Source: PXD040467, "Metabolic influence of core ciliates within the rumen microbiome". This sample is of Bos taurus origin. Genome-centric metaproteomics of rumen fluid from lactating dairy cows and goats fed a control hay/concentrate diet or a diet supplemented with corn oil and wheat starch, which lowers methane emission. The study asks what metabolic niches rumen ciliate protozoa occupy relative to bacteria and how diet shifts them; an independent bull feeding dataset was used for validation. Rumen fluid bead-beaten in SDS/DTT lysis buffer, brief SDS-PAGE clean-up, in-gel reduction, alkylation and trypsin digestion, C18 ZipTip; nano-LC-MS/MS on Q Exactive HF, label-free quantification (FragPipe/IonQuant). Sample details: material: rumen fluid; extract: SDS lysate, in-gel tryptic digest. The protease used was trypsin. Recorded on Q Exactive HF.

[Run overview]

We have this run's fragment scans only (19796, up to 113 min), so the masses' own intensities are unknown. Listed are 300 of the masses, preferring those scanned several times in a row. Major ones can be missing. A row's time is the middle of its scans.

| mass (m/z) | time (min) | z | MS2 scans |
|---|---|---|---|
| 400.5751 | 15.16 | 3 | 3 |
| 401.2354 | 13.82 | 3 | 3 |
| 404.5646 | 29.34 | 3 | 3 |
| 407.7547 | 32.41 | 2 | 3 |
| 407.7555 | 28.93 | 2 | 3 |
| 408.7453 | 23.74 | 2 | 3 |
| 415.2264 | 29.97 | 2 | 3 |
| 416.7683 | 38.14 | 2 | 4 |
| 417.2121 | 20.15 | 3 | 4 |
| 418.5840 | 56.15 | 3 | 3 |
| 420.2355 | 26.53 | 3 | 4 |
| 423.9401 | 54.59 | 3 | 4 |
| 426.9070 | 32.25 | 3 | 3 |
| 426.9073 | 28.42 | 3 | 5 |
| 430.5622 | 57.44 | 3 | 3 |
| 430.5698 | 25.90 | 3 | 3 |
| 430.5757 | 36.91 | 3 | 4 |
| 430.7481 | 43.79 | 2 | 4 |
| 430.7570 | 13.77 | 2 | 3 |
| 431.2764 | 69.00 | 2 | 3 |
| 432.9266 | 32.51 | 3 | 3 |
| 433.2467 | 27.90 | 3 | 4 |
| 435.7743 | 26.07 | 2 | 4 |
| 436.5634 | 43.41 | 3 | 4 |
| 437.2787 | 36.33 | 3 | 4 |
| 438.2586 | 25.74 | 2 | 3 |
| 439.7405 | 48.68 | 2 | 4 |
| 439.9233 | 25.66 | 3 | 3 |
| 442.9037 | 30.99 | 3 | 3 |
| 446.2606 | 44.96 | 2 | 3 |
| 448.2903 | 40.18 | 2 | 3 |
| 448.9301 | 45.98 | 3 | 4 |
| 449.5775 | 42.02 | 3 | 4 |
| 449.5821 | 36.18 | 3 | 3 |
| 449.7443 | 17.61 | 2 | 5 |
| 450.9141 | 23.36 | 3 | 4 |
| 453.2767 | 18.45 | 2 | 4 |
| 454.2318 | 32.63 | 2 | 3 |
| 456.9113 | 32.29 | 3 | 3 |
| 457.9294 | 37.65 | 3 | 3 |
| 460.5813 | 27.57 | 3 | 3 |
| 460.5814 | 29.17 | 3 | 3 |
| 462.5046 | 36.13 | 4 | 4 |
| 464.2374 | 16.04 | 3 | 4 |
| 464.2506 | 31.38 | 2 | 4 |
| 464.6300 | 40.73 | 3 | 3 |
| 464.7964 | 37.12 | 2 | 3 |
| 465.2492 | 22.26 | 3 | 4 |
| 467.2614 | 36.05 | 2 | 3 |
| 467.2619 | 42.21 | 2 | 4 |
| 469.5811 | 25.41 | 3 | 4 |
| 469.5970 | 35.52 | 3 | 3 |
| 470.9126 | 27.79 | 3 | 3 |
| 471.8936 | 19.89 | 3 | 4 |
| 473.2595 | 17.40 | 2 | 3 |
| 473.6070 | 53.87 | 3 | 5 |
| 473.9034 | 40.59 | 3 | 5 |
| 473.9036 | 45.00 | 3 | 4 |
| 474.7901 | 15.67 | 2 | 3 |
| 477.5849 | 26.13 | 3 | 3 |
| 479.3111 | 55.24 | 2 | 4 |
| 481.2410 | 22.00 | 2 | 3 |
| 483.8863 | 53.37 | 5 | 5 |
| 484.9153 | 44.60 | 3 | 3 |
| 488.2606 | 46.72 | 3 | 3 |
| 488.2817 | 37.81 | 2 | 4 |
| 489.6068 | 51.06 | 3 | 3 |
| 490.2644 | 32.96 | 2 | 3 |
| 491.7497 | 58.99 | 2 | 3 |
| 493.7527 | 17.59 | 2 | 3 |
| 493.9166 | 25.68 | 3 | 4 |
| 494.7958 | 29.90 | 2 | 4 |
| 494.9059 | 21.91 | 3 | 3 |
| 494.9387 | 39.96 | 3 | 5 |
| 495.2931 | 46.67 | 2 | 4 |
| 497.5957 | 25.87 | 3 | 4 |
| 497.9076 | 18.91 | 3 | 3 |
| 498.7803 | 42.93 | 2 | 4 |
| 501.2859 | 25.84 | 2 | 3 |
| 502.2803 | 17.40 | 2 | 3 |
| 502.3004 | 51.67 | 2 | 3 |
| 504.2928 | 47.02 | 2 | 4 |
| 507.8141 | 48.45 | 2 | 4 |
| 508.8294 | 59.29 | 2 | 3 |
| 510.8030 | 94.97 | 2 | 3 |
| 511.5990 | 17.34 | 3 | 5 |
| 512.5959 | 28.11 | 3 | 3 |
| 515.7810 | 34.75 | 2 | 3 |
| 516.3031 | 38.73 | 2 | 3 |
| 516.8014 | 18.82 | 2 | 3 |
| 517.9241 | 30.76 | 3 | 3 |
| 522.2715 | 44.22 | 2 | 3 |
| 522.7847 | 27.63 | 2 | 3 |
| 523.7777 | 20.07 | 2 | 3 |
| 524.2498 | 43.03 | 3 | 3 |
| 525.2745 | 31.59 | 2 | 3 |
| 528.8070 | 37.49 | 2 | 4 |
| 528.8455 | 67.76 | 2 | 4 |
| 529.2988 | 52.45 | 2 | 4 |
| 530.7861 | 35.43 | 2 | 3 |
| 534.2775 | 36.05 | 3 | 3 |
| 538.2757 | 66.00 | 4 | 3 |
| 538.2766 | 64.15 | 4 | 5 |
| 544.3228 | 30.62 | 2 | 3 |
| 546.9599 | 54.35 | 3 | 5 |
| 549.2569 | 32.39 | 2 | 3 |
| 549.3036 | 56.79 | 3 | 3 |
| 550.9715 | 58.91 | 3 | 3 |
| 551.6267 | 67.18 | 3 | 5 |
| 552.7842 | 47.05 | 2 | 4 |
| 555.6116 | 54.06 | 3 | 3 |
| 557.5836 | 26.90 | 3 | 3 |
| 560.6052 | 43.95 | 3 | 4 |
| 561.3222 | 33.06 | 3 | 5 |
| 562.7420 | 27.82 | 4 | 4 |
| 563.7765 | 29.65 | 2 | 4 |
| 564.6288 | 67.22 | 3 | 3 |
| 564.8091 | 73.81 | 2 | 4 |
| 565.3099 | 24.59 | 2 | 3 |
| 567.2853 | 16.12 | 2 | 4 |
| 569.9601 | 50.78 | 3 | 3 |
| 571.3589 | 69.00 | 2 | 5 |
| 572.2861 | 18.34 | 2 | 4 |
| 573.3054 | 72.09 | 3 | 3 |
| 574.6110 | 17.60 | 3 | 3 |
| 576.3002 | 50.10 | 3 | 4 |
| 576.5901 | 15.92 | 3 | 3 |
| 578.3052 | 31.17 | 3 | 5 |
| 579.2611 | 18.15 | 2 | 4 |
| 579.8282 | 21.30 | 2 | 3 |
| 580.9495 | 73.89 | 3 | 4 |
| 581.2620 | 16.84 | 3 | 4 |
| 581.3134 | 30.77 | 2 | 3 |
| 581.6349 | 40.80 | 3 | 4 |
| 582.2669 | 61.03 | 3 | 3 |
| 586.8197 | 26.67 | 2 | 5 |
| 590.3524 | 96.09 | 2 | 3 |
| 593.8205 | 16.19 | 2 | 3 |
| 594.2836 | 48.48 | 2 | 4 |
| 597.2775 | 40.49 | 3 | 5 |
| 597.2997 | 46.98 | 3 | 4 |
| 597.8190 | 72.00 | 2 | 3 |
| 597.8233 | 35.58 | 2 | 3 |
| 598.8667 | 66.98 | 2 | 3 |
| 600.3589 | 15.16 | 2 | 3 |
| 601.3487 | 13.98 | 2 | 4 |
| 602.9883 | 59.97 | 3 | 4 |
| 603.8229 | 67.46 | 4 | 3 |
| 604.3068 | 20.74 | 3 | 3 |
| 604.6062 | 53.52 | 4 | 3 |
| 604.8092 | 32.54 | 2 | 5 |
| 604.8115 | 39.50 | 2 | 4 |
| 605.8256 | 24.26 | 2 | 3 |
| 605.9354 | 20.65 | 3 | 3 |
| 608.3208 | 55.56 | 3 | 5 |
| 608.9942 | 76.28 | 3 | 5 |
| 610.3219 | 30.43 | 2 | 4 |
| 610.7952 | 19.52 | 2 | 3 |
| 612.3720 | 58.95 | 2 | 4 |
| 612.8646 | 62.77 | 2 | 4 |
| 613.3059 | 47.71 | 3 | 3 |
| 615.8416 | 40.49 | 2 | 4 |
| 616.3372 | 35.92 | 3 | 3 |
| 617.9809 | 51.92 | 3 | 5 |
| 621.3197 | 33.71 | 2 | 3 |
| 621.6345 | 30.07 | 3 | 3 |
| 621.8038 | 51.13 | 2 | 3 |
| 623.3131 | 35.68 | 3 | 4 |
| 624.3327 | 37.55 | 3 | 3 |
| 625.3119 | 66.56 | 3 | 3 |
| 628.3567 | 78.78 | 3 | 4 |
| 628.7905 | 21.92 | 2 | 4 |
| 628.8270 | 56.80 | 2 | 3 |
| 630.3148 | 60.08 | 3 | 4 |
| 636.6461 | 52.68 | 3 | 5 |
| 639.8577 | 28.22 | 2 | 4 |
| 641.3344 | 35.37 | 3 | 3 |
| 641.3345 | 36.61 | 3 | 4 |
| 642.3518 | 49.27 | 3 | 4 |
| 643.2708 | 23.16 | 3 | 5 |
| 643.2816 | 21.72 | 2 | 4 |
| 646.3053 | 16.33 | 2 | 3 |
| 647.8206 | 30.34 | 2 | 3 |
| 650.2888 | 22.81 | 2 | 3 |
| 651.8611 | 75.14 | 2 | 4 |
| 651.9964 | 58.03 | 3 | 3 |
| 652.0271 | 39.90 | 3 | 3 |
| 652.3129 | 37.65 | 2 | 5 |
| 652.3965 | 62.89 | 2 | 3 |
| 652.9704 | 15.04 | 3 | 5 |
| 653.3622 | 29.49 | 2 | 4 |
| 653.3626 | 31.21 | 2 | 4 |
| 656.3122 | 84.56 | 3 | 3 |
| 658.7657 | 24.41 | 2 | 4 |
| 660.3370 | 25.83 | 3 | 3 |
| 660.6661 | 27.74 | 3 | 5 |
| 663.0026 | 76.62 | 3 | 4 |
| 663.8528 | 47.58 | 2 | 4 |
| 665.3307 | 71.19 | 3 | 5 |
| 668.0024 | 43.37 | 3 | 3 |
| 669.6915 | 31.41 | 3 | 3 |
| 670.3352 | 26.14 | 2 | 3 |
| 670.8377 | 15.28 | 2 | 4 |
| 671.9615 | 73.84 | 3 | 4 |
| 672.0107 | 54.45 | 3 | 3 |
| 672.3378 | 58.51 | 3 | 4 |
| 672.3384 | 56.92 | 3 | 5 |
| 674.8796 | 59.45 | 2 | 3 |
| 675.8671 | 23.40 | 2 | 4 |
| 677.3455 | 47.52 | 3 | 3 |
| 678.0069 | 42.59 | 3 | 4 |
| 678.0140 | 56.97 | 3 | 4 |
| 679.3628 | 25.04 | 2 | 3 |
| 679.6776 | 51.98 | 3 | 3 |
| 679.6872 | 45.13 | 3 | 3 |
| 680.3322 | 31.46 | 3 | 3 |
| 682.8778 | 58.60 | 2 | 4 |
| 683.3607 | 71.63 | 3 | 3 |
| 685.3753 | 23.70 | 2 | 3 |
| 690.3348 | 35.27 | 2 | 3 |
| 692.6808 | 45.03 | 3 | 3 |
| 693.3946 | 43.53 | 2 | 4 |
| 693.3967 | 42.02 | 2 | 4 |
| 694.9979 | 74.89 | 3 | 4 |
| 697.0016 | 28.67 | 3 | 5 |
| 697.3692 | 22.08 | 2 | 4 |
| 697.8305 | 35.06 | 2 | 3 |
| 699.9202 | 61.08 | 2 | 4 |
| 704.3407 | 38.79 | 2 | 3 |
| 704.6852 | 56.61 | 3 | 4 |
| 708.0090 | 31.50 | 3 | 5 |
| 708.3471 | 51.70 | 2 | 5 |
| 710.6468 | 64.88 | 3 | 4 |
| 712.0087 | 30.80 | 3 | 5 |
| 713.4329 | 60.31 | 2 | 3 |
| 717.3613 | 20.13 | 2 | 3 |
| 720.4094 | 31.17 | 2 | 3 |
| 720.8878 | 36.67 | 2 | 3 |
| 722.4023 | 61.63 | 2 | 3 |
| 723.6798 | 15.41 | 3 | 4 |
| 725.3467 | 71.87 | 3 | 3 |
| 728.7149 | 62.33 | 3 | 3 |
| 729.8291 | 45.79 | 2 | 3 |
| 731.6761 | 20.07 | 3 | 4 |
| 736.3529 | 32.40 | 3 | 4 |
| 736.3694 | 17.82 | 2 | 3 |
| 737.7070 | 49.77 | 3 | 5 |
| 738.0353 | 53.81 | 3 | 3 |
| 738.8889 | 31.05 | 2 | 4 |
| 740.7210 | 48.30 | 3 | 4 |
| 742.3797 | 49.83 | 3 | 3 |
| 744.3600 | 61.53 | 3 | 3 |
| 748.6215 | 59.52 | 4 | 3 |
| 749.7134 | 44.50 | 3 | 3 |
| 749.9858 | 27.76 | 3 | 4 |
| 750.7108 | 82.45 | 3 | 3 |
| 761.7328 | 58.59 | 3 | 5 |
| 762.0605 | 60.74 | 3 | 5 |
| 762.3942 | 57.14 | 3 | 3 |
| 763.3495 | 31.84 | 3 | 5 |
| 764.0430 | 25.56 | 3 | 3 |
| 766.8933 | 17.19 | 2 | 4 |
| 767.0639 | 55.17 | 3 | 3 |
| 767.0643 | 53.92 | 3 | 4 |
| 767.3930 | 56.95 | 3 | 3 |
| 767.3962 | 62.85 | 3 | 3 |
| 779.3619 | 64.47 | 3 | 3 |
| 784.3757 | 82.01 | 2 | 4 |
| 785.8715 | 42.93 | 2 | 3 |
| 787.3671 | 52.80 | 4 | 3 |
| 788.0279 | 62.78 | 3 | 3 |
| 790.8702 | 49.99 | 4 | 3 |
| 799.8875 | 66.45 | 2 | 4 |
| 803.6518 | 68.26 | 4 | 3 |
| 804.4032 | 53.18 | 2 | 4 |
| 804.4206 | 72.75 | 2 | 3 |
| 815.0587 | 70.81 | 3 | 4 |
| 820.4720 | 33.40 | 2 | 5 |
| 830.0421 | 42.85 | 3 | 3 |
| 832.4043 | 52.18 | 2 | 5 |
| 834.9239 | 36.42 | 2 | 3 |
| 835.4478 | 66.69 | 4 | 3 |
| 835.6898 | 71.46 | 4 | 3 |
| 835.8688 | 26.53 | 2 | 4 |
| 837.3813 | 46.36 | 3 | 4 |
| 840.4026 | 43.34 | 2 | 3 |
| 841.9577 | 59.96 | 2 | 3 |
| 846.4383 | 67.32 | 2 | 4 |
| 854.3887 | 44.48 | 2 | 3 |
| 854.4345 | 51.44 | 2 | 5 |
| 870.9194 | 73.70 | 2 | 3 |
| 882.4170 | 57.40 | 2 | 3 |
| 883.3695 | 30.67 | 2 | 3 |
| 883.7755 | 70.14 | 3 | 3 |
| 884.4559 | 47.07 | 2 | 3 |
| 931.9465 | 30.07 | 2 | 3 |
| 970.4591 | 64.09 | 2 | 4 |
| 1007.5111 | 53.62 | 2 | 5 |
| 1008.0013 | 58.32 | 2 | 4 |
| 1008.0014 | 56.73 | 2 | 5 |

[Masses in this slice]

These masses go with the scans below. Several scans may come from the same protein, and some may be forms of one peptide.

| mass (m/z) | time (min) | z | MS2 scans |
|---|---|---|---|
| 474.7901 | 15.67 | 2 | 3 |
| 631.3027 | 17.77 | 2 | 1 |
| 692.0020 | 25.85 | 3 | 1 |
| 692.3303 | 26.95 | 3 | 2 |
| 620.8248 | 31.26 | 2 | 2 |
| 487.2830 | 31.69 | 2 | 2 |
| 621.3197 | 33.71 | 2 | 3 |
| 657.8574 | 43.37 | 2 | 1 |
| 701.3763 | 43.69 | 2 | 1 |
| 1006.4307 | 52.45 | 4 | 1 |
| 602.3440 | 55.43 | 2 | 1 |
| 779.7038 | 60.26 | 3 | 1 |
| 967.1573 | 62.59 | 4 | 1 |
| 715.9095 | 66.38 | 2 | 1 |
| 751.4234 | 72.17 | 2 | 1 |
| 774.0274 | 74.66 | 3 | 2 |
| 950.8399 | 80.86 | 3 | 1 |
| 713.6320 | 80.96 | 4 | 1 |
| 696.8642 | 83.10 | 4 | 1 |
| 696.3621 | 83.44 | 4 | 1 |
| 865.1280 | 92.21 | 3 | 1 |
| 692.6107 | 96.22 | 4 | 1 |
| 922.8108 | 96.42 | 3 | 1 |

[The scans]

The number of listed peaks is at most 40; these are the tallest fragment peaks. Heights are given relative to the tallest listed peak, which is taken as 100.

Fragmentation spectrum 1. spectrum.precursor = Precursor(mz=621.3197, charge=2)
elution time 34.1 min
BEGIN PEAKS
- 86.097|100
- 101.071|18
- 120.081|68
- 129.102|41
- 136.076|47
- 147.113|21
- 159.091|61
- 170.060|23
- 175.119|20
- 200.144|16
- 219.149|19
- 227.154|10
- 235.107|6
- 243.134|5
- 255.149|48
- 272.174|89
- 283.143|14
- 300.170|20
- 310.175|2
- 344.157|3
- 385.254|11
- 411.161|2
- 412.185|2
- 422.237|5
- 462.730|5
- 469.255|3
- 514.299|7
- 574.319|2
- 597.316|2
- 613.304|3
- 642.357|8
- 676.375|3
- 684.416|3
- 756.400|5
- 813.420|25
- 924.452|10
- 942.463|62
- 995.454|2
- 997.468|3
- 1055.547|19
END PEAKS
Matched peaks:
| m/z | ion |
|---|---|
| 86.10 | Imm-L/I |
| 101.07 | Imm-Q |
| 159.09 | Imm-W |
| 175.12 | y1 |
| 243.13 | int. LQ[+0.9840] |
| 272.17 | y2 |
| 300.17 | b2 |
| 385.25 | y3 |
| 412.19 | b3-NH3 |
| 462.73 | y8-H2O^2 |
| 514.30 | y4 |
| 642.36 | y5 |
| 756.40 | y6 |
| 813.42 | y7 |
| 924.45 | y8-H2O |
| 942.46 | y8 |
| 1055.55 | y9 |
Possible peptides:
#1 WLQ[+0.9840]GNQELPR	0.99
Source protein: Ig-like domain-containing protein (A5D7Q2)

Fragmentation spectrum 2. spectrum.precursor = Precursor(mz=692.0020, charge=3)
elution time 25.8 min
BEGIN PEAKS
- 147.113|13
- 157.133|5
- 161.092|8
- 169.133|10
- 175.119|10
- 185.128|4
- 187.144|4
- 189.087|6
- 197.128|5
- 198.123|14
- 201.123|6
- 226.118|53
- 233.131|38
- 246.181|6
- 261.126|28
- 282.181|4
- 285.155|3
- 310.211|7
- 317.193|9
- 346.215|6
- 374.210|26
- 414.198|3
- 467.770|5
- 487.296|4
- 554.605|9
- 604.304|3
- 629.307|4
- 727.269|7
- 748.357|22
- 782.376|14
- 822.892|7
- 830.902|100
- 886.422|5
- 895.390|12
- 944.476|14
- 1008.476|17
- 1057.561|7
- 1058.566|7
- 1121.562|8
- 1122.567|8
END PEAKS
Matched peaks:
| m/z | ion |
|---|---|
| 147.11 | y1 |
| 161.09 | a2 |
| 189.09 | b2 |
| 246.18 | y2 |
| 285.16 | int. NGL |
| 414.20 | b4 |
| 467.77 | y8^2 |
| 629.31 | y16^3 |
| 727.27 | int. PPEQC[+57.0215]D |
| 782.38 | y13^2 |
| 830.90 | y14^2 |
| 886.42 | y15-NH3^2 |
Possible peptides:
#1 TSPQPPEQC[+57.0215]DFKENGLVK	0.90
Source protein: Cathelicidin-3 (CATHL3, P19661)

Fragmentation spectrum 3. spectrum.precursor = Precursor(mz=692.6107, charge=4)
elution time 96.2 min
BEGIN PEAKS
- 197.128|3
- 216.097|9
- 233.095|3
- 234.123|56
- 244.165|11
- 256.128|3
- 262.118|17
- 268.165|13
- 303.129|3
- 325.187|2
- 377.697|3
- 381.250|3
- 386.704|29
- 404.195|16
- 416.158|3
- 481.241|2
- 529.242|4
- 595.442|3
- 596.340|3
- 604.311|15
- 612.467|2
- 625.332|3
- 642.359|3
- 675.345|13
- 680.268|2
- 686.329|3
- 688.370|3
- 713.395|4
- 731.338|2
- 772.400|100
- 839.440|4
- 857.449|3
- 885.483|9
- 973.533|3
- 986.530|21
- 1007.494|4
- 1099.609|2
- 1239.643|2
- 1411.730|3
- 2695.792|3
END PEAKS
Matched peaks:
| m/z | ion |
|---|---|
| 216.10 | int. SQ |
| 233.10 | int. TM |
| 234.12 | a2 |
| 244.17 | y2 |
| 256.13 | int. PAS |
| 262.12 | b2 |
| 268.17 | int. PAV |
| 303.13 | int. SSQ |
| 377.70 | y7-H2O^2 |
| 381.25 | int. PAVL |
| 386.70 | y7^2 |
| 404.20 | y3 |
| 529.24 | int. PASLC[+57.0215] |
| 604.31 | y5 |
| 625.33 | b6-NH3 |
| 642.36 | b6 |
| 675.35 | y6 |
| 713.40 | b7 |
| 772.40 | y7 |
| 839.44 | b9-H2O |
| 857.45 | b9 |
| 885.48 | y8 |
| 986.53 | y9 |
| 1099.61 | y10 |
Possible peptides:
#1 NFPAVLAGSLYTMSSQLTLPASLC[+57.0215]PK at M+1	0.90
Source protein: Ig-like domain-containing protein (A5D7Q2)

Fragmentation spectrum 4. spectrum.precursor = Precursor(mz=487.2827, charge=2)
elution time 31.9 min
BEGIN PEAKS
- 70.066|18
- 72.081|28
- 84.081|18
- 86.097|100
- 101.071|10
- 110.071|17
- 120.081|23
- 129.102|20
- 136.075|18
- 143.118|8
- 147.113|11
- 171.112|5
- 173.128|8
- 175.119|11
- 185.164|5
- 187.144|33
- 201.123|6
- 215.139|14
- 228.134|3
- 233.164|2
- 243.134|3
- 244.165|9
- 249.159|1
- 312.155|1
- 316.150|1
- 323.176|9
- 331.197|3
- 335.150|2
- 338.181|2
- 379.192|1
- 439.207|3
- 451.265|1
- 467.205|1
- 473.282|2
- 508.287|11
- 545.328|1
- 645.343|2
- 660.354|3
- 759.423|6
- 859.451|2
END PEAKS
Matched peaks:
| m/z | ion |
|---|---|
| 70.07 | Imm-P |
| 72.08 | Imm-V |
| 84.08 | Imm-K-NH3 |
| 86.10 | Imm-L/I |
| 129.10 | y1-H2O |
| 147.11 | y1 |
| 173.13 | int. LS-CO |
| 187.14 | a2 |
| 201.12 | int. LS |
| 215.14 | b2 |
| 244.17 | y2 |
| 316.15 | int. VDT |
| 331.20 | y3 |
| 545.33 | y5 |
| 660.35 | y6 |
| 759.42 | y7 |
Possible peptides:
#1 TLVDTLSPK	0.99
Source protein: Uteroglobin (SCGB1A1, Q2VPS3)

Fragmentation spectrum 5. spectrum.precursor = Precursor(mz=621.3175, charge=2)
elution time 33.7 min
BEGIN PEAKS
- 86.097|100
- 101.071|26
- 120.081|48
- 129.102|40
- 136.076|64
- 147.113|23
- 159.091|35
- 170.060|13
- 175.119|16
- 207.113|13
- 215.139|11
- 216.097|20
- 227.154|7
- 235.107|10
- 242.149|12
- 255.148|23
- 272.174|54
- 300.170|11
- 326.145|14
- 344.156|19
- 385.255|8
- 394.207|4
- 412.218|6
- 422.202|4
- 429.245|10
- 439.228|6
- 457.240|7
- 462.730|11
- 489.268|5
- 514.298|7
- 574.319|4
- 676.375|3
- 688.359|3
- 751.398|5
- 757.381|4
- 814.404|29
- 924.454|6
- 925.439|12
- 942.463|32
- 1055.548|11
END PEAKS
The same precursor as scan 1 and at about the same time. A modification may sit on another residue here, which would move the fragments between the two sites. Shared peaks include that scan's b2, y1, y2, y3, y4, y8 and y9.
Matched peaks:
| m/z | ion |
|---|---|
| 86.10 | Imm-L/I |
| 101.07 | Imm-Q |
| 159.09 | Imm-W |
| 175.12 | y1 |
| 242.15 | int. LQ |
| 272.17 | y2 |
| 300.17 | b2 |
| 385.26 | y3 |
| 462.73 | y8-H2O^2 |
| 514.30 | y4 |
| 757.38 | y6 |
| 814.40 | y7 |
| 924.45 | y8-H2O |
| 925.44 | y8-NH3 |
| 942.46 | y8 |
| 1055.55 | y9 |
Possible peptides:
#1 WLQGN[+0.9840]QELPR	0.55
#2 WLQGNQ[+0.9840]ELPR	0.45
Source protein: Ig-like domain-containing protein (A5D7Q2)

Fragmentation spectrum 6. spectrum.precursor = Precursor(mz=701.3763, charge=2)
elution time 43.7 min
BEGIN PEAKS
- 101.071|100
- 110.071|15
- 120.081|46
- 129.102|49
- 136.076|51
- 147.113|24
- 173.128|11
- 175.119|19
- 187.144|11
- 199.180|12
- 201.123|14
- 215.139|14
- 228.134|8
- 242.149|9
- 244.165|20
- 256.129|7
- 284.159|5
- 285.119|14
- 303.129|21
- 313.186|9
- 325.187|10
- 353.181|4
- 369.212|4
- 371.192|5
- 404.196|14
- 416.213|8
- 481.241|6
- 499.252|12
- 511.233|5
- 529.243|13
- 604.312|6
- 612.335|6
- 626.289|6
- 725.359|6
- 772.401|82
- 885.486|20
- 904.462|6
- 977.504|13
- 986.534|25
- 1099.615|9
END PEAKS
Matched peaks:
| m/z | ion |
|---|---|
| 101.07 | Imm-Q |
| 129.10 | y1-H2O |
| 147.11 | y1 |
| 244.17 | y2 |
| 256.13 | int. PAS |
| 285.12 | b3-H2O |
| 303.13 | b3 |
| 369.21 | int. LPAS |
| 404.20 | y3 |
| 416.21 | b4 |
| 499.25 | b5-H2O |
| 529.24 | int. PASLC[+57.0215] |
| 604.31 | y5 |
| 612.34 | b6-H2O |
| 772.40 | y7 |
| 885.49 | y8 |
| 986.53 | y9 |
| 1099.62 | y10 |
Possible peptides:
#1 SSQLTLPASLC[+57.0215]PK	0.99
Source protein: Ig-like domain-containing protein (A5D7Q2)

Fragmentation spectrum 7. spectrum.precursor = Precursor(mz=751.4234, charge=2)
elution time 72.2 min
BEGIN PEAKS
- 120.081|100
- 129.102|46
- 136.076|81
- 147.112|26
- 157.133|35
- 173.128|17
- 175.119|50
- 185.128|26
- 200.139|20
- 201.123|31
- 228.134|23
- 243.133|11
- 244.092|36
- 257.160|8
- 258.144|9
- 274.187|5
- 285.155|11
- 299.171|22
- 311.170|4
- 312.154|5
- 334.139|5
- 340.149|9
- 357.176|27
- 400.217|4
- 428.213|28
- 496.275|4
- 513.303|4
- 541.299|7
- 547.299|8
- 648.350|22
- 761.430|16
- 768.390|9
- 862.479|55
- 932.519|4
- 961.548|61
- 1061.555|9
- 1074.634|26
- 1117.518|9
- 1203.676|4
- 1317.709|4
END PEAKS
Matched peaks:
| m/z | ion |
|---|---|
| 157.13 | a2 |
| 173.13 | int. VT-CO |
| 175.12 | y1 |
| 185.13 | b2 |
| 200.14 | int. LN-CO |
| 201.12 | int. VT |
| 228.13 | int. LN |
| 243.13 | int. EL |
| 244.09 | int. NE |
| 257.16 | y2-NH3 |
| 274.19 | y2 |
| 299.17 | b3 |
| 357.18 | int. LNE |
| 400.22 | a4 |
| 428.21 | b4 |
| 513.30 | a5 |
| 541.30 | b5 |
| 547.30 | y4 |
| 648.35 | y5 |
| 761.43 | y6 |
| 862.48 | y7 |
| 961.55 | y8 |
| 1074.63 | y9 |
| 1203.68 | y10 |
| 1317.71 | y11 |
Possible peptides:
#1 ALNELVTLTC[+57.0215]LVR	0.99
Source protein: Ig-like domain-containing protein (A5D7Q2)

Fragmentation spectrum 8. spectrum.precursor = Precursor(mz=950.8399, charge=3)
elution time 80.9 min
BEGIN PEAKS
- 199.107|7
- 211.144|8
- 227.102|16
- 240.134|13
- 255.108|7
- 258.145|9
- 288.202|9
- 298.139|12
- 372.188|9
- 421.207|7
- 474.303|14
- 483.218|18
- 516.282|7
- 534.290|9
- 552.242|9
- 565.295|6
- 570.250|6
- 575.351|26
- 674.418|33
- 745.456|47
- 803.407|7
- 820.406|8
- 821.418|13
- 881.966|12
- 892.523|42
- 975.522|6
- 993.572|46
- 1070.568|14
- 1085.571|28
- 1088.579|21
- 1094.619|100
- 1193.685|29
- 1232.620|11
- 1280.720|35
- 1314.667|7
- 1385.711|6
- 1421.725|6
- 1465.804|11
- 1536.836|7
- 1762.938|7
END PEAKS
Matched peaks:
| m/z | ion |
|---|---|
| 199.11 | int. PE-CO |
| 211.14 | int. PL |
| 227.10 | int. PE |
| 240.13 | b2-H2O |
| 258.15 | b2 |
| 288.20 | y2 |
| 298.14 | int. PEA |
| 372.19 | int. GQSV |
| 421.21 | b3 |
| 474.30 | y4 |
| 483.22 | int. PEAGQ |
| 516.28 | b4-H2O |
| 534.29 | b4 |
| 565.30 | int. PLPEAG |
| 570.25 | int. PEAGQS |
| 575.35 | y5 |
| 674.42 | y6 |
| 745.46 | y7 |
| 803.41 | b6-H2O |
| 820.41 | b15-H2O^2 |
| 821.42 | b6 |
| 881.97 | y17^2 |
| 892.52 | y8 |
| 993.57 | y9 |
| 1070.57 | b9-H2O |
| 1088.58 | b9 |
| 1094.62 | y10 |
| 1193.69 | y11 |
| 1232.62 | b23^2 |
| 1280.72 | y12 |
| 1314.67 | b11 |
| 1385.71 | b12 |
| 1465.80 | y14 |
| 1536.84 | y15 |
| 1762.94 | y17 |
Possible peptides:
#1 EKYLTWGPLPEAGQSVTTFAVTSVLR	0.99
Source protein: Ig-like domain-containing protein (A5D7Q2)

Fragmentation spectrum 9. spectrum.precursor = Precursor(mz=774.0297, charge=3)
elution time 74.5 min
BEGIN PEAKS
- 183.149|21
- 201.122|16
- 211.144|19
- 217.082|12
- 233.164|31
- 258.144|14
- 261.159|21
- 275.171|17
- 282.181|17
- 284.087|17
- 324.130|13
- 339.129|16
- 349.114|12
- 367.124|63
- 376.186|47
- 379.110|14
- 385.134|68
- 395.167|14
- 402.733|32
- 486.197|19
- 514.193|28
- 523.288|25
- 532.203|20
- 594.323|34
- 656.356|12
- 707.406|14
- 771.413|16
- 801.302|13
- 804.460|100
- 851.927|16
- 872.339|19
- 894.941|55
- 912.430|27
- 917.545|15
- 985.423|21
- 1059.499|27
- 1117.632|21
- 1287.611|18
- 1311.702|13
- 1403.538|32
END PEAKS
Matched peaks:
| m/z | ion |
|---|---|
| 183.15 | int. LP-CO |
| 211.14 | int. LP |
| 217.08 | int. DT |
| 258.14 | y2-NH3 |
| 275.17 | y2 |
| 282.18 | int. ALP |
| 284.09 | b3 |
| 324.13 | int. GHE |
| 367.12 | b4-H2O |
| 379.11 | int. SC[+57.0215]M |
| 385.13 | b4 |
| 395.17 | int. GHEA |
| 402.73 | y7^2 |
| 514.19 | b5-H2O |
| 523.29 | y4 |
| 532.20 | b5 |
| 594.32 | y5 |
| 656.36 | y12^2 |
| 707.41 | y6 |
| 771.41 | y14^2 |
| 804.46 | y7 |
| 894.94 | y16^2 |
| 917.55 | y8 |
| 1117.63 | y10 |
| 1311.70 | y12 |
| 1403.54 | b13 |
Possible peptides:
#1 [-17.0265]-QGDTFSC[+57.0215]MVGHEALPLAFTQK	0.99
Source protein: Ig-like domain-containing protein (A5D7Q2)

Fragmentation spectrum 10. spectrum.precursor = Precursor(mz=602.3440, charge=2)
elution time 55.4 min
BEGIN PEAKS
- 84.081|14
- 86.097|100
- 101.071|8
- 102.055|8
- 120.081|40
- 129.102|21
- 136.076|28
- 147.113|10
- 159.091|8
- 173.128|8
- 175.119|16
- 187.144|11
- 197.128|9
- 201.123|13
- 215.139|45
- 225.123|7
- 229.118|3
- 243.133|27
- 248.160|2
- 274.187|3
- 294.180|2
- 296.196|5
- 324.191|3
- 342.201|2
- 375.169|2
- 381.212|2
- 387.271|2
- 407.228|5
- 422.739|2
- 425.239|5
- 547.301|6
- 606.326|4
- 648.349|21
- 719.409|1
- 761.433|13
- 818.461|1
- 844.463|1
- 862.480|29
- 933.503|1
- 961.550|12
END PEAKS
Compared with scan 7, this peptide measures about 298.16 Da lighter. The peaks in common include scan 7's y1, y2, y4, y5, y6, y7 and y8. Moved by the same mass: scan 7's b5 to 243.13 (b2 here).
Matched peaks:
| m/z | ion |
|---|---|
| 86.10 | Imm-L/I |
| 102.06 | a1 |
| 173.13 | int. VT-CO |
| 175.12 | y1 |
| 201.12 | int. VT |
| 215.14 | a2 |
| 225.12 | b2-H2O |
| 243.13 | b2 |
| 274.19 | y2 |
| 324.19 | b3-H2O |
| 342.20 | b3 |
| 375.17 | int. LTC[+57.0215] |
| 387.27 | y3 |
| 422.74 | y7-H2O^2 |
| 425.24 | b4-H2O |
| 547.30 | y4 |
| 648.35 | y5 |
| 761.43 | y6 |
| 844.46 | y7-H2O |
| 862.48 | y7 |
| 961.55 | y8 |
Possible peptides:
#1 ELVTLTC[+57.0215]LVR	0.99
Source protein: Ig-like domain-containing protein (A5D7Q2)

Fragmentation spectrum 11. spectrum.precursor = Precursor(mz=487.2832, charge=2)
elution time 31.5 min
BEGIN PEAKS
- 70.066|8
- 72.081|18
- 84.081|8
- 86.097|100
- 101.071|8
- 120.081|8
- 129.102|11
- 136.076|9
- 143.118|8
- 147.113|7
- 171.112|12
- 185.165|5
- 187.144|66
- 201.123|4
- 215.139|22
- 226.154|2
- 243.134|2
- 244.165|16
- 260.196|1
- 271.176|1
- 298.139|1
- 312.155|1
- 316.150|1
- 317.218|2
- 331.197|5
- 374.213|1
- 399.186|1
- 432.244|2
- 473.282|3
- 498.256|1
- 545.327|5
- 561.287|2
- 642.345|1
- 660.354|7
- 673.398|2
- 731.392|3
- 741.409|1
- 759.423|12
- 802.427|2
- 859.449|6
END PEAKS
The same precursor as scan 4 and at about the same time. The peaks in common include that scan's b2, y1, y2, y3, y5, y6 and y7.
Matched peaks:
| m/z | ion |
|---|---|
| 70.07 | Imm-P |
| 72.08 | Imm-V |
| 84.08 | Imm-K-NH3 |
| 86.10 | Imm-L/I |
| 129.10 | y1-H2O |
| 147.11 | y1 |
| 187.14 | a2 |
| 201.12 | int. LS |
| 215.14 | b2 |
| 226.15 | y2-H2O |
| 244.17 | y2 |
| 298.14 | int. VDT-H2O |
| 316.15 | int. VDT |
| 331.20 | y3 |
| 545.33 | y5 |
| 642.35 | y6-H2O |
| 660.35 | y6 |
| 741.41 | y7-H2O |
| 759.42 | y7 |
Possible peptides:
#1 TLVDTLSPK	0.99
Source protein: Uteroglobin (SCGB1A1, Q2VPS3)

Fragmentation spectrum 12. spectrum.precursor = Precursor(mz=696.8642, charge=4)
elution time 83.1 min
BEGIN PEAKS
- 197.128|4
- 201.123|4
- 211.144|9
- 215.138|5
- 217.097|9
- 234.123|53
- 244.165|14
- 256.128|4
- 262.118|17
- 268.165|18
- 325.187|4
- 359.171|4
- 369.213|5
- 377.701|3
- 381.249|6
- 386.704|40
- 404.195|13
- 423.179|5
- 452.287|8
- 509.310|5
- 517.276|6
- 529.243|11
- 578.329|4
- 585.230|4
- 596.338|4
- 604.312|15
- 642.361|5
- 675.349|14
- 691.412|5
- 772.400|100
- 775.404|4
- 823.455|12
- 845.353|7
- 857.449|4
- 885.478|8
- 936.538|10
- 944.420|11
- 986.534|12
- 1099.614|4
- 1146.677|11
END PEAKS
Matched peaks:
| m/z | ion |
|---|---|
| 197.13 | int. LT-H2O |
| 201.12 | int. SL |
| 211.14 | int. LP |
| 215.14 | int. LT |
| 234.12 | a2 |
| 244.17 | y2 |
| 256.13 | int. PAS |
| 262.12 | b2 |
| 268.17 | int. PAV |
| 359.17 | b3 |
| 369.21 | int. LPAS |
| 377.70 | y7-H2O^2 |
| 381.25 | int. PAVL |
| 386.70 | y7^2 |
| 404.20 | y3 |
| 452.29 | int. PAVLA |
| 509.31 | int. PAVLAG |
| 517.28 | y4 |
| 529.24 | int. PASLC[+57.0215] |
| 604.31 | y5 |
| 642.36 | b6 |
| 675.35 | y6 |
| 772.40 | y7 |
| 857.45 | b9 |
| 885.48 | y8 |
| 986.53 | y9 |
| 1099.61 | y10 |
Possible peptides:
#1 NFPAVLAGSLYTM[+15.9949]SSQLTLPASLC[+57.0215]PK at M+2	0.98
Source protein: Ig-like domain-containing protein (A5D7Q2)

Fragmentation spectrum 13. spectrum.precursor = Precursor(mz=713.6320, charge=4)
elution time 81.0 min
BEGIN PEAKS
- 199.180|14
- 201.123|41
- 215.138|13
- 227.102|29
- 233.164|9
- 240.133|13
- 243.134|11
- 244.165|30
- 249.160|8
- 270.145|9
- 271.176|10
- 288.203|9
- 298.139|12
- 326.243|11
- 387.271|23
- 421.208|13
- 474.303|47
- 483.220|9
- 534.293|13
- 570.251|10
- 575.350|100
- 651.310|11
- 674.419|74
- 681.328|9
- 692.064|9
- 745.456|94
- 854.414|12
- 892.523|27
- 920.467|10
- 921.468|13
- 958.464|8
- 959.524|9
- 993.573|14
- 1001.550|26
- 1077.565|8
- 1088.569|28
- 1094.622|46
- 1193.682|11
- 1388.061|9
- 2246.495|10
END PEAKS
Matched peaks:
| m/z | ion |
|---|---|
| 201.12 | int. VT |
| 215.14 | int. LT |
| 227.10 | int. PE |
| 240.13 | b2-H2O |
| 271.18 | y2-NH3 |
| 288.20 | y2 |
| 298.14 | int. PEA |
| 387.27 | y3 |
| 421.21 | b3 |
| 474.30 | y4 |
| 483.22 | int. PEAGQ |
| 534.29 | b4 |
| 570.25 | int. PEAGQS |
| 575.35 | y5 |
| 674.42 | y6 |
| 745.46 | y7 |
| 892.52 | y8 |
| 920.47 | b17-H2O^2 |
| 958.46 | b8-NH3 |
| 993.57 | y9 |
| 1088.57 | b9 |
| 1094.62 | y10 |
| 1193.68 | y11 |
Possible peptides:
#1 EKYLTWGPLPEAGQSVTTFAVTSVLR at M+1	0.98
Source protein: Ig-like domain-containing protein (A5D7Q2)

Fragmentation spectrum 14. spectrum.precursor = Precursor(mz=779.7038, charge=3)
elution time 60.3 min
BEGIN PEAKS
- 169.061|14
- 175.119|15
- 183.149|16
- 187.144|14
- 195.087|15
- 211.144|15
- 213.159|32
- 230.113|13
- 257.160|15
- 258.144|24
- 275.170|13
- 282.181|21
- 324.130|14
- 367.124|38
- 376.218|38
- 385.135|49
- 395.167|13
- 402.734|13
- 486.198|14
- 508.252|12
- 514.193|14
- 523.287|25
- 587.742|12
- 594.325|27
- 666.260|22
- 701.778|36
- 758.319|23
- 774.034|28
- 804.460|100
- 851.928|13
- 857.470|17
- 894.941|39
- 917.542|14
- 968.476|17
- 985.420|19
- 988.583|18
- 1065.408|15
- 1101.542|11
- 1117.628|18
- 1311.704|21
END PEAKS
Relative to scan 9, the neutral mass is about 17.02 Da heavier. Shared peaks include that scan's y4, y5, y7, y7^2, y8, y10, y12 and y16^2.
Matched peaks:
| m/z | ion |
|---|---|
| 169.06 | b2-NH3 |
| 183.15 | int. LP-CO |
| 195.09 | int. GH |
| 211.14 | int. LP |
| 230.11 | int. TQ |
| 257.16 | y2-H2O |
| 258.14 | y2-NH3 |
| 275.17 | y2 |
| 282.18 | int. ALP |
| 324.13 | int. GHE |
| 376.22 | y3 |
| 385.14 | b4-NH3 |
| 395.17 | int. GHEA |
| 402.73 | y7^2 |
| 523.29 | y4 |
| 594.33 | y5 |
| 666.26 | b12-H2O^2 |
| 701.78 | b13-H2O^2 |
| 758.32 | b14-H2O^2 |
| 774.03 | precursor-NH3^3 |
| 804.46 | y7 |
| 894.94 | y16^2 |
| 917.54 | y8 |
| 968.48 | y17^2 |
| 988.58 | y9 |
| 1065.41 | b10-H2O |
| 1117.63 | y10 |
| 1311.70 | y12 |
Possible peptides:
#1 QGDTFSC[+57.0215]MVGHEALPLAFTQK	0.99
Source protein: Ig-like domain-containing protein (A5D7Q2)

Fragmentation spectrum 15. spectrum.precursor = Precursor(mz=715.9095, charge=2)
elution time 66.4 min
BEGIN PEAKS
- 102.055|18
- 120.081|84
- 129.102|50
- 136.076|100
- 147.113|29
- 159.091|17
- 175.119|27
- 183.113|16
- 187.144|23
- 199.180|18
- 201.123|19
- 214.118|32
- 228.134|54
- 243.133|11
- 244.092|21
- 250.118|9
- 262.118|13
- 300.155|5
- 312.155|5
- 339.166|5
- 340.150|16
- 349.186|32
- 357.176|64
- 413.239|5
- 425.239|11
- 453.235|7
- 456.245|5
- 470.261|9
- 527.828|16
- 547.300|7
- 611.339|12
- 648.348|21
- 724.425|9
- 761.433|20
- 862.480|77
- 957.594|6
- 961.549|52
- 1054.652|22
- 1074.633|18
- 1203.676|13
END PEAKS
Against scan 7, the neutral mass is about 71.03 Da lighter. Shared peaks include that scan's y1, y4, y5, y6, y7, y8, y9 and y10. Shifted by that mass: that scan's b4 to 357.18 (b3 here), b5 to 470.26 (b4 here).
Matched peaks:
| m/z | ion |
|---|---|
| 102.06 | Imm-E |
| 175.12 | y1 |
| 228.13 | b2 |
| 339.17 | b3-H2O |
| 340.15 | b3-NH3 |
| 357.18 | b3 |
| 453.24 | b4-NH3 |
| 456.25 | int. NELV |
| 470.26 | b4 |
| 547.30 | y4 |
| 648.35 | y5 |
| 761.43 | y6 |
| 862.48 | y7 |
| 961.55 | y8 |
| 1074.63 | y9 |
| 1203.68 | y10 |
Possible peptides:
#1 LNELVTLTC[+57.0215]LVR	0.99
Source protein: Ig-like domain-containing protein (A5D7Q2)

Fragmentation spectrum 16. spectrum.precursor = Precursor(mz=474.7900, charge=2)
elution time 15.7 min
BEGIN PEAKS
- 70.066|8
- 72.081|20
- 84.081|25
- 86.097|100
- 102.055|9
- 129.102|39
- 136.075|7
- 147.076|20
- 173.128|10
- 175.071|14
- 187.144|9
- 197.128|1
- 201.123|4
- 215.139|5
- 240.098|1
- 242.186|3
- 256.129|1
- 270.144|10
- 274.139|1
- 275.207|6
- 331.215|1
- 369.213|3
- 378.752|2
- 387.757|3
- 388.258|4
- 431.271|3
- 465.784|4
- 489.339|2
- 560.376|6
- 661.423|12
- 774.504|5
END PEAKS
Matched peaks:
| m/z | ion |
|---|---|
| 84.08 | Imm-K-NH3 |
| 86.10 | Imm-L/I |
| 129.10 | y1-H2O |
| 147.08 | a2 |
| 173.13 | int. SL-CO |
| 175.07 | b2 |
| 187.14 | int. LT-CO |
| 197.13 | int. LT-H2O |
| 201.12 | int. SL |
| 215.14 | int. LT |
| 242.19 | int. IK |
| 256.13 | int. TAT-H2O |
| 270.14 | b3-H2O |
| 274.14 | int. TAT |
| 275.21 | y2 |
| 331.22 | y6^2 |
| 378.75 | y7-H2O^2 |
| 387.76 | y7^2 |
| 431.27 | y8^2 |
| 465.78 | precursor-H2O^2 |
| 489.34 | y4 |
| 560.38 | y5 |
| 661.42 | y6 |
| 774.50 | y7 |
Possible peptides:
#1 SSLTATIKK	0.99
Source protein: Ig-like domain-containing protein (A5D7Q2)

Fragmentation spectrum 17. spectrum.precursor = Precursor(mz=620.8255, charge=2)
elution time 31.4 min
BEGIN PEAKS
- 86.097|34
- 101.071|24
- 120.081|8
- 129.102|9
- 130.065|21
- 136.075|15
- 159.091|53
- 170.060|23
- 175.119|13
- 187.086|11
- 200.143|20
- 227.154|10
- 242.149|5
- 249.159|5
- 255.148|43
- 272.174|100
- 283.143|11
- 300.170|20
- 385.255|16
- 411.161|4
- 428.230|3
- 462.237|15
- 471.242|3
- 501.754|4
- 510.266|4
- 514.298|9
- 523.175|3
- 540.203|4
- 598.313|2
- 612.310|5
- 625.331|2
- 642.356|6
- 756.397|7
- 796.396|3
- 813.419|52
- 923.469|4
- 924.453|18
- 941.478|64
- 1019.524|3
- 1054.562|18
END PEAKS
Relative to scan 1, this peptide measures about 0.99 Da lighter. Shared peaks include that scan's b2, y1, y2, y3, y4, y5, y6 and y7. Shifted by that mass: scan 1's y8 to 941.48, y9 to 1054.56.
Matched peaks:
| m/z | ion |
|---|---|
| 86.10 | Imm-L/I |
| 101.07 | Imm-Q |
| 159.09 | Imm-W |
| 175.12 | y1 |
| 242.15 | int. LQ |
| 272.17 | y2 |
| 300.17 | b2 |
| 385.26 | y3 |
| 428.23 | b3 |
| 462.24 | y8-H2O^2 |
| 471.24 | y8^2 |
| 514.30 | y4 |
| 612.31 | precursor-NH3^2 |
| 625.33 | y5-NH3 |
| 642.36 | y5 |
| 756.40 | y6 |
| 796.40 | y7-NH3 |
| 813.42 | y7 |
| 923.47 | y8-H2O |
| 924.45 | y8-NH3 |
| 941.48 | y8 |
| 1054.56 | y9 |
Possible peptides:
#1 WLQGNQELPR	0.99
Source protein: Ig-like domain-containing protein (A5D7Q2)

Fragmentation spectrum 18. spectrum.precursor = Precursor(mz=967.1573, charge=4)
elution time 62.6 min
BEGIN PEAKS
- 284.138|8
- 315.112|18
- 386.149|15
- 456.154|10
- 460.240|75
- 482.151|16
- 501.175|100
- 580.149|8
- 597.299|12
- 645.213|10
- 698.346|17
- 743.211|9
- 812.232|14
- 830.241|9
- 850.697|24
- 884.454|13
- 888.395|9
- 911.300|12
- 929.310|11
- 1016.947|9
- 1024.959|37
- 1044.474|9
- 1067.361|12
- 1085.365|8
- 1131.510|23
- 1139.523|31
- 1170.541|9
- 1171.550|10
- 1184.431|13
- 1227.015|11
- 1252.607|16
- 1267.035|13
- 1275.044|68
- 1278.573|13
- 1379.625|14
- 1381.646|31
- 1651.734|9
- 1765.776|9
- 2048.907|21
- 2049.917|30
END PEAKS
Matched peaks:
| m/z | ion |
|---|---|
| 284.14 | int. PW |
| 315.11 | int. PGC[+57.0215] |
| 386.15 | int. PGC[+57.0215]A |
| 460.24 | y4 |
| 501.18 | int. PGC[+57.0215]AD |
| 580.15 | b5 |
| 597.30 | y5 |
| 698.35 | y6 |
| 743.21 | b6 |
| 812.23 | b7-H2O |
| 830.24 | b7 |
| 911.30 | b8-H2O |
| 929.31 | b8 |
| 1024.96 | y18^2 |
| 1044.47 | y9 |
| 1085.37 | b10-H2O |
| 1131.51 | y10 |
| 1184.43 | b11-H2O |
| 1275.04 | y23^2 |
| 1278.57 | y11 |
| 1379.63 | y12 |
| 1651.73 | y15 |
| 1765.78 | y16 |
| 2048.91 | y18 |
| 2049.92 | y18 iso1 |
Possible peptides:
#1 DSC[+57.0215]GC[+57.0215]YSVSSVLPGC[+57.0215]ADPWNSGQTFSC[+57.0215]SVTHPESK at M+2	0.90
Source protein: Ig-like domain-containing protein (A5D7Q2)

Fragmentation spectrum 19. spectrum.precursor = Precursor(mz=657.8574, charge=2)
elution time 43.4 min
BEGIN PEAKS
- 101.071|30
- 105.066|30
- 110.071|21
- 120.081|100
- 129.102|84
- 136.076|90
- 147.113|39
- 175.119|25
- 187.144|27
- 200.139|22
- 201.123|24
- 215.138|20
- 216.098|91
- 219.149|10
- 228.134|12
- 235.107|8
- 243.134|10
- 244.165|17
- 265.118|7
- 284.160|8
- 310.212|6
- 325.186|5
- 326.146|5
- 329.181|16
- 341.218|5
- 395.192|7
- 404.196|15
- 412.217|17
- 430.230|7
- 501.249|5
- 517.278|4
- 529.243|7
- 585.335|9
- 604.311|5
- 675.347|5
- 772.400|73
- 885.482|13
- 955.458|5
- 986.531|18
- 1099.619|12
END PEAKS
Relative to scan 6, this peptide measures about 87.04 Da lighter. Shared peaks include scan 6's y1, y2, y3, y5, y7, y8, y9 and y10. Moved by the same mass: that scan's b3 to 216.10 (b2 here), b4 to 329.18 (b3 here).
Matched peaks:
| m/z | ion |
|---|---|
| 101.07 | Imm-Q |
| 129.10 | y1-H2O |
| 147.11 | y1 |
| 216.10 | b2 |
| 244.17 | y2 |
| 329.18 | b3 |
| 404.20 | y3 |
| 412.22 | b4-H2O |
| 430.23 | b4 |
| 517.28 | y4 |
| 529.24 | int. PASLC[+57.0215] |
| 604.31 | y5 |
| 675.35 | y6 |
| 772.40 | y7 |
| 885.48 | y8 |
| 986.53 | y9 |
| 1099.62 | y10 |
Possible peptides:
#1 SQLTLPASLC[+57.0215]PK	0.99
Source protein: Ig-like domain-containing protein (A5D7Q2)

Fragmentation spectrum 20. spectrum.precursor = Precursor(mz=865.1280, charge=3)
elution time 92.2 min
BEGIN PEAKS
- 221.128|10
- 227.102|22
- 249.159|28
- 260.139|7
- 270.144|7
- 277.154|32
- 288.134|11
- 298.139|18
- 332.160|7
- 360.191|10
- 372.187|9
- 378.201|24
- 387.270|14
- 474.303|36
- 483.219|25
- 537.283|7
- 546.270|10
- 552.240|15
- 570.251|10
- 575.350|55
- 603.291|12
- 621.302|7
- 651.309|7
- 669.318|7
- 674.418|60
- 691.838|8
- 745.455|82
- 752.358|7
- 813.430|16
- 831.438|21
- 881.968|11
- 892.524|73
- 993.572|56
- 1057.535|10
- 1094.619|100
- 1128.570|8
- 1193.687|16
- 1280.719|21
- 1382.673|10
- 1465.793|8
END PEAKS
Relative to scan 8, the neutral mass is about 257.14 Da lighter. Recurring here: that scan's y7, y8, y9, y10, y11, y12, y14 and y17^2. Shifted by that mass: that scan's b4 to 277.15 (b2 here), b9 to 831.44 (b7 here), b11 to 1057.54 (b9 here), b12 to 1128.57 (b10 here).
Matched peaks:
| m/z | ion |
|---|---|
| 227.10 | int. PE |
| 249.16 | a2 |
| 260.14 | int. TW-CO |
| 277.15 | b2 |
| 288.13 | int. TW |
| 298.14 | int. PEA |
| 360.19 | b3-H2O |
| 372.19 | int. GQSV |
| 378.20 | b3 |
| 387.27 | y3 |
| 474.30 | y4 |
| 483.22 | int. PEAGQ |
| 546.27 | b4-H2O |
| 570.25 | int. PEAGQS |
| 575.35 | y5 |
| 603.29 | b5-H2O |
| 621.30 | b5 |
| 674.42 | y6 |
| 745.46 | y7 |
| 813.43 | b7-H2O |
| 831.44 | b7 |
| 881.97 | y17^2 |
| 892.52 | y8 |
| 993.57 | y9 |
| 1057.54 | b9 |
| 1094.62 | y10 |
| 1128.57 | b10 |
| 1193.69 | y11 |
| 1280.72 | y12 |
| 1382.67 | b13-H2O |
| 1465.79 | y14 |
Possible peptides:
#1 YLTWGPLPEAGQSVTTFAVTSVLR	0.99
Source protein: Ig-like domain-containing protein (A5D7Q2)

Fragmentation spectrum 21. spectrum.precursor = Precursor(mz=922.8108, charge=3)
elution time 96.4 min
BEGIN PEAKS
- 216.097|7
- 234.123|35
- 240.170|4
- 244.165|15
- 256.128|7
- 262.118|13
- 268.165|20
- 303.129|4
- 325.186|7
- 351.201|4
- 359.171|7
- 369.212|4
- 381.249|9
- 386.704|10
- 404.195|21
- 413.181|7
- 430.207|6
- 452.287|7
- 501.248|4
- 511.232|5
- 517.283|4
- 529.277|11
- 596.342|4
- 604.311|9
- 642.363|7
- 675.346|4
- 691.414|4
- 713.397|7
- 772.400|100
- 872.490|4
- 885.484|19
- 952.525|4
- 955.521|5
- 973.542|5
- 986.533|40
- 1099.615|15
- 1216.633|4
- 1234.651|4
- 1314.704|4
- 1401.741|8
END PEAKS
Compared with scan 6, the neutral mass is about 1364.67 Da heavier. Shared peaks include that scan's y2, y3, y5, y7, y8, y9 and y10.
Matched peaks:
| m/z | ion |
|---|---|
| 216.10 | int. SQ |
| 234.12 | a2 |
| 244.17 | y2 |
| 256.13 | int. PAS |
| 262.12 | b2 |
| 268.17 | int. PAV |
| 303.13 | int. SSQ |
| 359.17 | b3 |
| 369.21 | int. LPAS |
| 381.25 | int. PAVL |
| 386.70 | y7^2 |
| 404.20 | y3 |
| 413.18 | b4-NH3 |
| 430.21 | b4 |
| 452.29 | int. PAVLA |
| 517.28 | y4 |
| 529.28 | b5 |
| 604.31 | y5 |
| 642.36 | b6 |
| 675.35 | y6 |
| 713.40 | b7 |
| 772.40 | y7 |
| 885.48 | y8 |
| 952.53 | b10-H2O |
| 986.53 | y9 |
| 1099.62 | y10 |
| 1216.63 | b12-H2O |
| 1234.65 | b12 |
| 1314.70 | y12 |
| 1401.74 | y13 |
Possible peptides:
#1 NFPAVLAGSLYTMSSQLTLPASLC[+57.0215]PK	0.99
Source protein: Ig-like domain-containing protein (A5D7Q2)

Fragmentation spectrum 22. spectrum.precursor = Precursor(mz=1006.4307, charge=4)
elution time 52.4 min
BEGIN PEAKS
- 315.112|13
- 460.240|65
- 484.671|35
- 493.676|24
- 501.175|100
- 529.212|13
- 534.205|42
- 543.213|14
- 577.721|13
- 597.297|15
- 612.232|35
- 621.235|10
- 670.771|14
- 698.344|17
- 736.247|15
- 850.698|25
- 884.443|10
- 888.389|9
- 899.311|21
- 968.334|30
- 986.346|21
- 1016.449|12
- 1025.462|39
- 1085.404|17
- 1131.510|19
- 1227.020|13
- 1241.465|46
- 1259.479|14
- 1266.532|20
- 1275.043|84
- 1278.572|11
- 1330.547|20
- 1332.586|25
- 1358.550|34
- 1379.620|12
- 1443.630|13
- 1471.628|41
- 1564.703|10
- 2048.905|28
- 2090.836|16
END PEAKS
Matched peaks:
| m/z | ion |
|---|---|
| 315.11 | int. PGC[+57.0215] |
| 460.24 | y4 |
| 484.67 | b8-H2O^2 |
| 493.68 | b8^2 |
| 501.18 | int. PGC[+57.0215]AD |
| 534.21 | b9-H2O^2 |
| 543.21 | b9^2 |
| 577.72 | b10-H2O^2 |
| 597.30 | y5 |
| 621.24 | b11-H2O^2 |
| 670.77 | b12-H2O^2 |
| 698.34 | y6 |
| 736.25 | b6 |
| 884.44 | y8 |
| 899.31 | b7 |
| 968.33 | b8-H2O |
| 986.35 | b8 |
| 1016.45 | y18-NH3^2 |
| 1085.40 | b9 |
| 1131.51 | y10 |
| 1241.47 | b11-H2O |
| 1259.48 | b11 |
| 1266.53 | y23-NH3^2 |
| 1275.04 | y23^2 |
| 1278.57 | y11 |
| 1330.55 | a12 |
| 1358.55 | b12 |
| 1379.62 | y12 |
| 1443.63 | a13 |
| 1471.63 | b13 |
| 1564.70 | y14 |
| 2048.91 | y18 |
Possible peptides:
#1 RDSC[+57.0215]GC[+57.0215]YSVSSVLPGC[+57.0215]ADPWNSGQTFSC[+57.0215]SVTHPESK at M+3	0.70
#2 RDSC[+57.0215]GC[+57.0215]YSVSSVLPGC[+57.0215]ADPWN[+0.9840]SGQTFSC[+57.0215]SVTHPESK at M+2	0.15
Source protein: Ig-like domain-containing protein (A5D7Q2)

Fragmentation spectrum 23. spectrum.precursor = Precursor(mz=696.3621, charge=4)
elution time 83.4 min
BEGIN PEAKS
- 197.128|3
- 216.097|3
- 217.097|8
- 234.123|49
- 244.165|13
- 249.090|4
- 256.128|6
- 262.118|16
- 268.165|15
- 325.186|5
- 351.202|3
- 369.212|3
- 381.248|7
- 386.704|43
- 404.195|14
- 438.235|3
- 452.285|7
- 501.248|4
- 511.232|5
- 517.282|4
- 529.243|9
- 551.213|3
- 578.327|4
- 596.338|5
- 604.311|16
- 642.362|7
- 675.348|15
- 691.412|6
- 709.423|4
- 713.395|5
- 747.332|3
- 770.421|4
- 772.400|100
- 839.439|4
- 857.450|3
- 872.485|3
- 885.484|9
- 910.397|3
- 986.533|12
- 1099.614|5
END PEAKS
Against scan 21, the neutral mass is about 16.01 Da heavier. The peaks in common include scan 21's y4, y5, y6, y7, y7^2, y8, y9 and y10.
Matched peaks:
| m/z | ion |
|---|---|
| 216.10 | int. SQ |
| 234.12 | a2 |
| 244.17 | y2 |
| 249.09 | int. TM[+15.9949] |
| 256.13 | int. PAS |
| 262.12 | b2 |
| 268.17 | int. PAV |
| 369.21 | int. LPAS |
| 381.25 | int. PAVL |
| 386.70 | y7^2 |
| 404.20 | y3 |
| 452.29 | int. PAVLA |
| 517.28 | y4 |
| 529.24 | int. PASLC[+57.0215] |
| 604.31 | y5 |
| 642.36 | b6 |
| 675.35 | y6 |
| 713.40 | b7 |
| 770.42 | b8 |
| 772.40 | y7 |
| 839.44 | b9-H2O |
| 857.45 | b9 |
| 885.48 | y8 |
| 986.53 | y9 |
| 1099.61 | y10 |
Possible peptides:
#1 NFPAVLAGSLYTM[+15.9949]SSQLTLPASLC[+57.0215]PK	0.99
Source protein: Ig-like domain-containing protein (A5D7Q2)

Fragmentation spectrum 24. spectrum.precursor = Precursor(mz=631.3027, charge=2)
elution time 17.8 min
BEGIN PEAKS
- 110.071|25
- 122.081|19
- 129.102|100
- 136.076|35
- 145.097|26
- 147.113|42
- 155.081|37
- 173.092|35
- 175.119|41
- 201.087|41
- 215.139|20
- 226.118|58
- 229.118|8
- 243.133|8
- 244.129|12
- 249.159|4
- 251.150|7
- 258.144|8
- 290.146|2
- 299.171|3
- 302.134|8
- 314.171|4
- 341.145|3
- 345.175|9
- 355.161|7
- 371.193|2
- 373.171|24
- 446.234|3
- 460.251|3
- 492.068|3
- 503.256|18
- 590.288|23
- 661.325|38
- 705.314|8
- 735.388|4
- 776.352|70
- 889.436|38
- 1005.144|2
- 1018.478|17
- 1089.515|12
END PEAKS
Matched peaks: no ion series assigned
Possible peptides: not identified

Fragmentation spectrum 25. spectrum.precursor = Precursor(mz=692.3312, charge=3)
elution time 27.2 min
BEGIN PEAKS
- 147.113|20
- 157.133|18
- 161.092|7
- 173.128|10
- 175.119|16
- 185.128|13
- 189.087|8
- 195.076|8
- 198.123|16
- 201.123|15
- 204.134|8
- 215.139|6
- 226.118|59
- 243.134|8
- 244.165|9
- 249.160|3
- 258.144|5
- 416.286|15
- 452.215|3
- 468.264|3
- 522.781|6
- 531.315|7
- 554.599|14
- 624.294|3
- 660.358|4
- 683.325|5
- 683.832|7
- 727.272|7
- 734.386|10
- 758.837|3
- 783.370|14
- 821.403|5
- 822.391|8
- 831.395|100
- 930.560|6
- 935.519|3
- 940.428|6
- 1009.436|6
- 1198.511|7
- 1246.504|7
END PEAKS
Relative to scan 2, this peptide measures about 0.99 Da heavier. Shared peaks include scan 2's b2 and y1. Moved by the same mass, divided by the ion's charge: scan 2's y8^2 to 468.26, y14^2 to 831.40.
Matched peaks:
| m/z | ion |
|---|---|
| 147.11 | y1 |
| 161.09 | a2 |
| 189.09 | b2 |
| 258.14 | a3 |
| 416.29 | y4 |
| 452.22 | int. QPPE |
| 468.26 | y8^2 |
| 531.32 | y5 |
| 660.36 | y6 |
| 727.27 | int. PPEQC[+57.0215]D |
| 822.39 | y14-H2O^2 |
| 831.40 | y14^2 |
| 935.52 | y8 |
Possible peptides:
#1 TSPQPPEQC[+57.0215]DFKEN[+0.9840]GLVK	0.90
Source protein: Cathelicidin-3 (CATHL3, P19661)

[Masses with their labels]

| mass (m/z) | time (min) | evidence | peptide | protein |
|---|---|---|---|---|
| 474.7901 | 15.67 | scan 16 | SSLTATIKK | Ig-like domain-containing protein (A5D7Q2) |
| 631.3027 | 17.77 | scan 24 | unknown | - |
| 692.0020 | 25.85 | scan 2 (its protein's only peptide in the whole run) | TSPQPPEQC[+57.0215]DFKENGLVK | CATHL3 (rests on one peptide) |
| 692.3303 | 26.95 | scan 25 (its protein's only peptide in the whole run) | TSPQPPEQC[+57.0215]DFKEN[+0.9840]GLVK | CATHL3 (rests on one peptide) |
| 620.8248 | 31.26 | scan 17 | WLQGNQELPR | Ig-like domain-containing protein (A5D7Q2) |
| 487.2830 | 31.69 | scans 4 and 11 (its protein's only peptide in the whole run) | TLVDTLSPK | SCGB1A1 (rests on one peptide) |
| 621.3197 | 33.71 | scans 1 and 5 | WLQ[+0.9840]GNQELPR | Ig-like domain-containing protein (A5D7Q2) |
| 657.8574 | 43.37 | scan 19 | SQLTLPASLC[+57.0215]PK | Ig-like domain-containing protein (A5D7Q2) |
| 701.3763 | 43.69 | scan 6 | SSQLTLPASLC[+57.0215]PK | Ig-like domain-containing protein (A5D7Q2) |
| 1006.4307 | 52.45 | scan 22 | RDSC[+57.0215]GC[+57.0215]YSVSSVLPGC[+57.0215]ADPWNSGQTFSC[+57.0215]SVTHPESK at M+3 (uncertain) | Ig-like domain-containing protein (A5D7Q2) |
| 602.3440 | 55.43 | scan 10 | ELVTLTC[+57.0215]LVR | Ig-like domain-containing protein (A5D7Q2) |
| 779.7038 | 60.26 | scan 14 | QGDTFSC[+57.0215]MVGHEALPLAFTQK | Ig-like domain-containing protein (A5D7Q2) |
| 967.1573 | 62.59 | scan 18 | DSC[+57.0215]GC[+57.0215]YSVSSVLPGC[+57.0215]ADPWNSGQTFSC[+57.0215]SVTHPESK at M+2 | Ig-like domain-containing protein (A5D7Q2) |
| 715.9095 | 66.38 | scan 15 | LNELVTLTC[+57.0215]LVR | Ig-like domain-containing protein (A5D7Q2) |
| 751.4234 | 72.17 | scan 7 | ALNELVTLTC[+57.0215]LVR | Ig-like domain-containing protein (A5D7Q2) |
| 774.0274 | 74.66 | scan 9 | [-17.0265]-QGDTFSC[+57.0215]MVGHEALPLAFTQK | Ig-like domain-containing protein (A5D7Q2) |
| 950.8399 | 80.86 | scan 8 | EKYLTWGPLPEAGQSVTTFAVTSVLR | Ig-like domain-containing protein (A5D7Q2) |
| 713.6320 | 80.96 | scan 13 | EKYLTWGPLPEAGQSVTTFAVTSVLR at M+1 | Ig-like domain-containing protein (A5D7Q2) |
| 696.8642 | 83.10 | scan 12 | NFPAVLAGSLYTM[+15.9949]SSQLTLPASLC[+57.0215]PK at M+2 | Ig-like domain-containing protein (A5D7Q2) |
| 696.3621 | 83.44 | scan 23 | NFPAVLAGSLYTM[+15.9949]SSQLTLPASLC[+57.0215]PK | Ig-like domain-containing protein (A5D7Q2) |
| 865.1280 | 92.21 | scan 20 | YLTWGPLPEAGQSVTTFAVTSVLR | Ig-like domain-containing protein (A5D7Q2) |
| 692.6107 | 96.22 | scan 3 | NFPAVLAGSLYTMSSQLTLPASLC[+57.0215]PK at M+1 | Ig-like domain-containing protein (A5D7Q2) |
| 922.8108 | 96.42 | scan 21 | NFPAVLAGSLYTMSSQLTLPASLC[+57.0215]PK | Ig-like domain-containing protein (A5D7Q2) |

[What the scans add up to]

- Scans 1, 3, 5, 6, 7, 8, 9, 10, 12, 13, 14, 15, 16, 17, 18, 19, 20, 21, 22 and 23: 13 peptides of Ig-like domain-containing protein (A5D7Q2). These scans cover residues 196-221, 310-354, 375-387, 398-433 and 441-461 of its 487 residues.